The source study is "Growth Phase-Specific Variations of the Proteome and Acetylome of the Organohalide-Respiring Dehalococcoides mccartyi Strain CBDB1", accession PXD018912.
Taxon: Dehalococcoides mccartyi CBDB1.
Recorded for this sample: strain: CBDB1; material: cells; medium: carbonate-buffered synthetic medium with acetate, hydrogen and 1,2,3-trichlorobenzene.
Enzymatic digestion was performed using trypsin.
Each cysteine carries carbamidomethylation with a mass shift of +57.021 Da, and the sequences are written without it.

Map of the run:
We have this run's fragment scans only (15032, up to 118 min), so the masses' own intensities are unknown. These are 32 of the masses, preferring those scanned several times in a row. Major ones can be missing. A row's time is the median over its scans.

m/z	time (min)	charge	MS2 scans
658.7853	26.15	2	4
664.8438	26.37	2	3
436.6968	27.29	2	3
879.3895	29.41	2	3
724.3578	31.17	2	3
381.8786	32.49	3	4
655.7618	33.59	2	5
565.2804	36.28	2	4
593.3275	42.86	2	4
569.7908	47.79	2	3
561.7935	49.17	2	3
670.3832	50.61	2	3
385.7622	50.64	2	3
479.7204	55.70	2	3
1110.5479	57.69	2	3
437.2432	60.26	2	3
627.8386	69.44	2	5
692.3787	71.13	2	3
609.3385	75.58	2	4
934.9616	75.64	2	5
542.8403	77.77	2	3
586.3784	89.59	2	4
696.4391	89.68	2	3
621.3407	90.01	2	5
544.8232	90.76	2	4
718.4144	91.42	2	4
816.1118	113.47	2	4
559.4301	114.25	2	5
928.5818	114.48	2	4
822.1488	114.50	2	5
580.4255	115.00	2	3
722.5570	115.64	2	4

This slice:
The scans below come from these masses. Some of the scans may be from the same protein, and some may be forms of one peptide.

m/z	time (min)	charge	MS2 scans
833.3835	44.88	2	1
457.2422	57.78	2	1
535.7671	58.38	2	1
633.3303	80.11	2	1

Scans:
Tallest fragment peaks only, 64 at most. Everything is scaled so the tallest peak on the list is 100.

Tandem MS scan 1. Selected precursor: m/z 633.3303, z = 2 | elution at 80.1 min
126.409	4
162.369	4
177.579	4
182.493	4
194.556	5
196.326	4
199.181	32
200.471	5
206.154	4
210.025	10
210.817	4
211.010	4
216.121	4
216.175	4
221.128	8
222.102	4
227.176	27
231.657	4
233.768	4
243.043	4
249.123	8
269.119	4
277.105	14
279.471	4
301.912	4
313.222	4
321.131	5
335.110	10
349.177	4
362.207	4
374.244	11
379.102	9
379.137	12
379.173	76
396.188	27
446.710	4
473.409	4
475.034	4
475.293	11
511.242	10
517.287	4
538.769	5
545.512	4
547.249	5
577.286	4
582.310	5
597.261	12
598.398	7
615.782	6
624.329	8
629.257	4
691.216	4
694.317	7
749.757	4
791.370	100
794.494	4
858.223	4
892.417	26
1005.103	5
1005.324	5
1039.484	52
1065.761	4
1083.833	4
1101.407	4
What each peak is: 547.25 is y5; 694.32 is y6 +F; 791.37 is y7 +P; 396.19 is y7++; 892.42 is y8 +T; 446.71 is y8++; 1039.48 is y9 +F; 227.18 is b2 +LL; 374.24 is b3 +F; 475.29 is b4 +T; 511.24 is y9-H2O++; 199.18 is a2; 624.33 is p-H2O++; 221.13 is FT-CO internal; 249.12 is FT internal; 362.21 is LFT internal
Candidates:
  LLFTPFGGEER (99%)
Protein: SAM-dependent methyltransferase UbiE/COQ5 family (cbdbA1683, A0A916KNE3)

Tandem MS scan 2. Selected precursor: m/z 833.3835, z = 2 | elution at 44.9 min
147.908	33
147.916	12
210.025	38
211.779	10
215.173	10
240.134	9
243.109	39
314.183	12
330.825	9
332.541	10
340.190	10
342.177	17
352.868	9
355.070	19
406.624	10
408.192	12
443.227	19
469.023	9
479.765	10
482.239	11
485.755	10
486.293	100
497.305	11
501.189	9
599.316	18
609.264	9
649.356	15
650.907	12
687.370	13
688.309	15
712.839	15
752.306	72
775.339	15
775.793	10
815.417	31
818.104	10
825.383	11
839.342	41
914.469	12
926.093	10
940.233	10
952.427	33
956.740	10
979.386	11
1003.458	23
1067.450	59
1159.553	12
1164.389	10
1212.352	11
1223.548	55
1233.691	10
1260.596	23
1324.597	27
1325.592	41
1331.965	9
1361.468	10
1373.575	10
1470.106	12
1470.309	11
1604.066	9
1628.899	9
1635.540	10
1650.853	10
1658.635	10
What each peak is: 752.31 is y6; 839.34 is y7 +S; 952.43 is y8 +L; 1067.45 is y9 +D; 1223.55 is y11 +GV; 1324.60 is y12 +T; 243.11 is b3 +GGQ; 342.18 is b4 +V; 443.23 is b5 +T; 599.32 is b7 +GV; 914.47 is b10 +DLS; 688.31 is y6-CH4SO; 775.34 is y7-CH4SO; 1003.46 is y9-CH4SO; 1159.55 is y11-CH4SO; 1260.60 is y12-CH4SO; 482.24 is b6-H2O; 314.18 is a4; 1325.59 is y12 M+1
Candidates:
  GGQVTGVDLSPDM(ox)M(ox)AR (90%)
Protein: SAM-dependent methyltransferase UbiE/COQ5 family (cbdbA1683, A0A916KNE3)

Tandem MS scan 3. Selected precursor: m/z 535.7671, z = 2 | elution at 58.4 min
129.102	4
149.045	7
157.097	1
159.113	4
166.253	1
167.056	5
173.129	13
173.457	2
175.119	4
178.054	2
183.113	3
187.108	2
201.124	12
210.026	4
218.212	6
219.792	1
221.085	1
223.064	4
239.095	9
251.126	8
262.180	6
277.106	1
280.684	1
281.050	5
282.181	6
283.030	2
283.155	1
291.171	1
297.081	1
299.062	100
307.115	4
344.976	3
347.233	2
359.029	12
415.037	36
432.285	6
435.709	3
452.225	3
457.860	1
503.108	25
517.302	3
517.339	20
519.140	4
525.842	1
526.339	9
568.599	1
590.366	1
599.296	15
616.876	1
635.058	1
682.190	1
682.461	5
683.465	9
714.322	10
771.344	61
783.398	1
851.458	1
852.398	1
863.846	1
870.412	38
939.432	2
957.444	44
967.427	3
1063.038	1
What each peak is: 175.12 is y1 +R; 452.23 is y3 +NY; 599.30 is y4 +F; 714.32 is y5 +D; 771.34 is y6 +G; 870.41 is y7 +V; 435.71 is y7++; 957.44 is y8 +S; 201.12 is b2 +IS; 852.40 is y7-H2O; 939.43 is y8-H2O; 183.11 is b2-H2O; 282.18 is b3-H2O; 173.13 is a2
Candidates:
  ISVGDFNYR (99%)
Protein: phosphoserine phosphatase (cbdbA732, A0A916KMB2)

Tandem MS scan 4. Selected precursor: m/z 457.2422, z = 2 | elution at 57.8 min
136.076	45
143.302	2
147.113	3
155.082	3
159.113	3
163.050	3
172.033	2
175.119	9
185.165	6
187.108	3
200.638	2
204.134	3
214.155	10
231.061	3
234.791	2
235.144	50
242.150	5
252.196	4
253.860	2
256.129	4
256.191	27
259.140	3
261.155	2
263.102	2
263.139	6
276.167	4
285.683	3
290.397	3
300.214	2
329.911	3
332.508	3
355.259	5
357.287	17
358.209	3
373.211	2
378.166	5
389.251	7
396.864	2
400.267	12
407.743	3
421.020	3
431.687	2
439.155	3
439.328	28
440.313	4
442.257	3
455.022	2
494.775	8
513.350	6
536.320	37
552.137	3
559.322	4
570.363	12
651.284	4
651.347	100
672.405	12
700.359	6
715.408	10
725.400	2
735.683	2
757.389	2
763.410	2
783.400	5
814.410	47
What each peak is: 175.12 is y1 +R; 276.17 is y2 +T; 389.25 is y3 +L; 536.32 is y4 +F; 651.35 is y5 +D; 814.41 is y6 +Y; 263.14 is b2 +VY; 378.17 is b3 +D; 259.14 is y2-NH3; 235.14 is a2; 263.10 is DF internal; 136.08 is immonium Y
Candidates:
  VYDFLTR (99%)
Protein: SAM-dependent methyltransferase UbiE/COQ5 family (cbdbA1683, A0A916KNE3)

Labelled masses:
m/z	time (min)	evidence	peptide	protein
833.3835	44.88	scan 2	GGQVTGVDLSPDM(ox)M(ox)AR	SAM-dependent methyltransferase UbiE/COQ5 family (A0A916KNE3)
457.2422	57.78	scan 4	VYDFLTR	SAM-dependent methyltransferase UbiE/COQ5 family (A0A916KNE3)
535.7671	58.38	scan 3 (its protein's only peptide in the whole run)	ISVGDFNYR	cbdbA732 (rests on one peptide)
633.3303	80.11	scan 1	LLFTPFGGEER	SAM-dependent methyltransferase UbiE/COQ5 family (A0A916KNE3)

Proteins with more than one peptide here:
- Scans 1, 2 and 4: 3 peptides of SAM-dependent methyltransferase UbiE/COQ5 family (cbdbA1683, A0A916KNE3). These scans cover residues 23-40 and 77-92 of its 221 residues.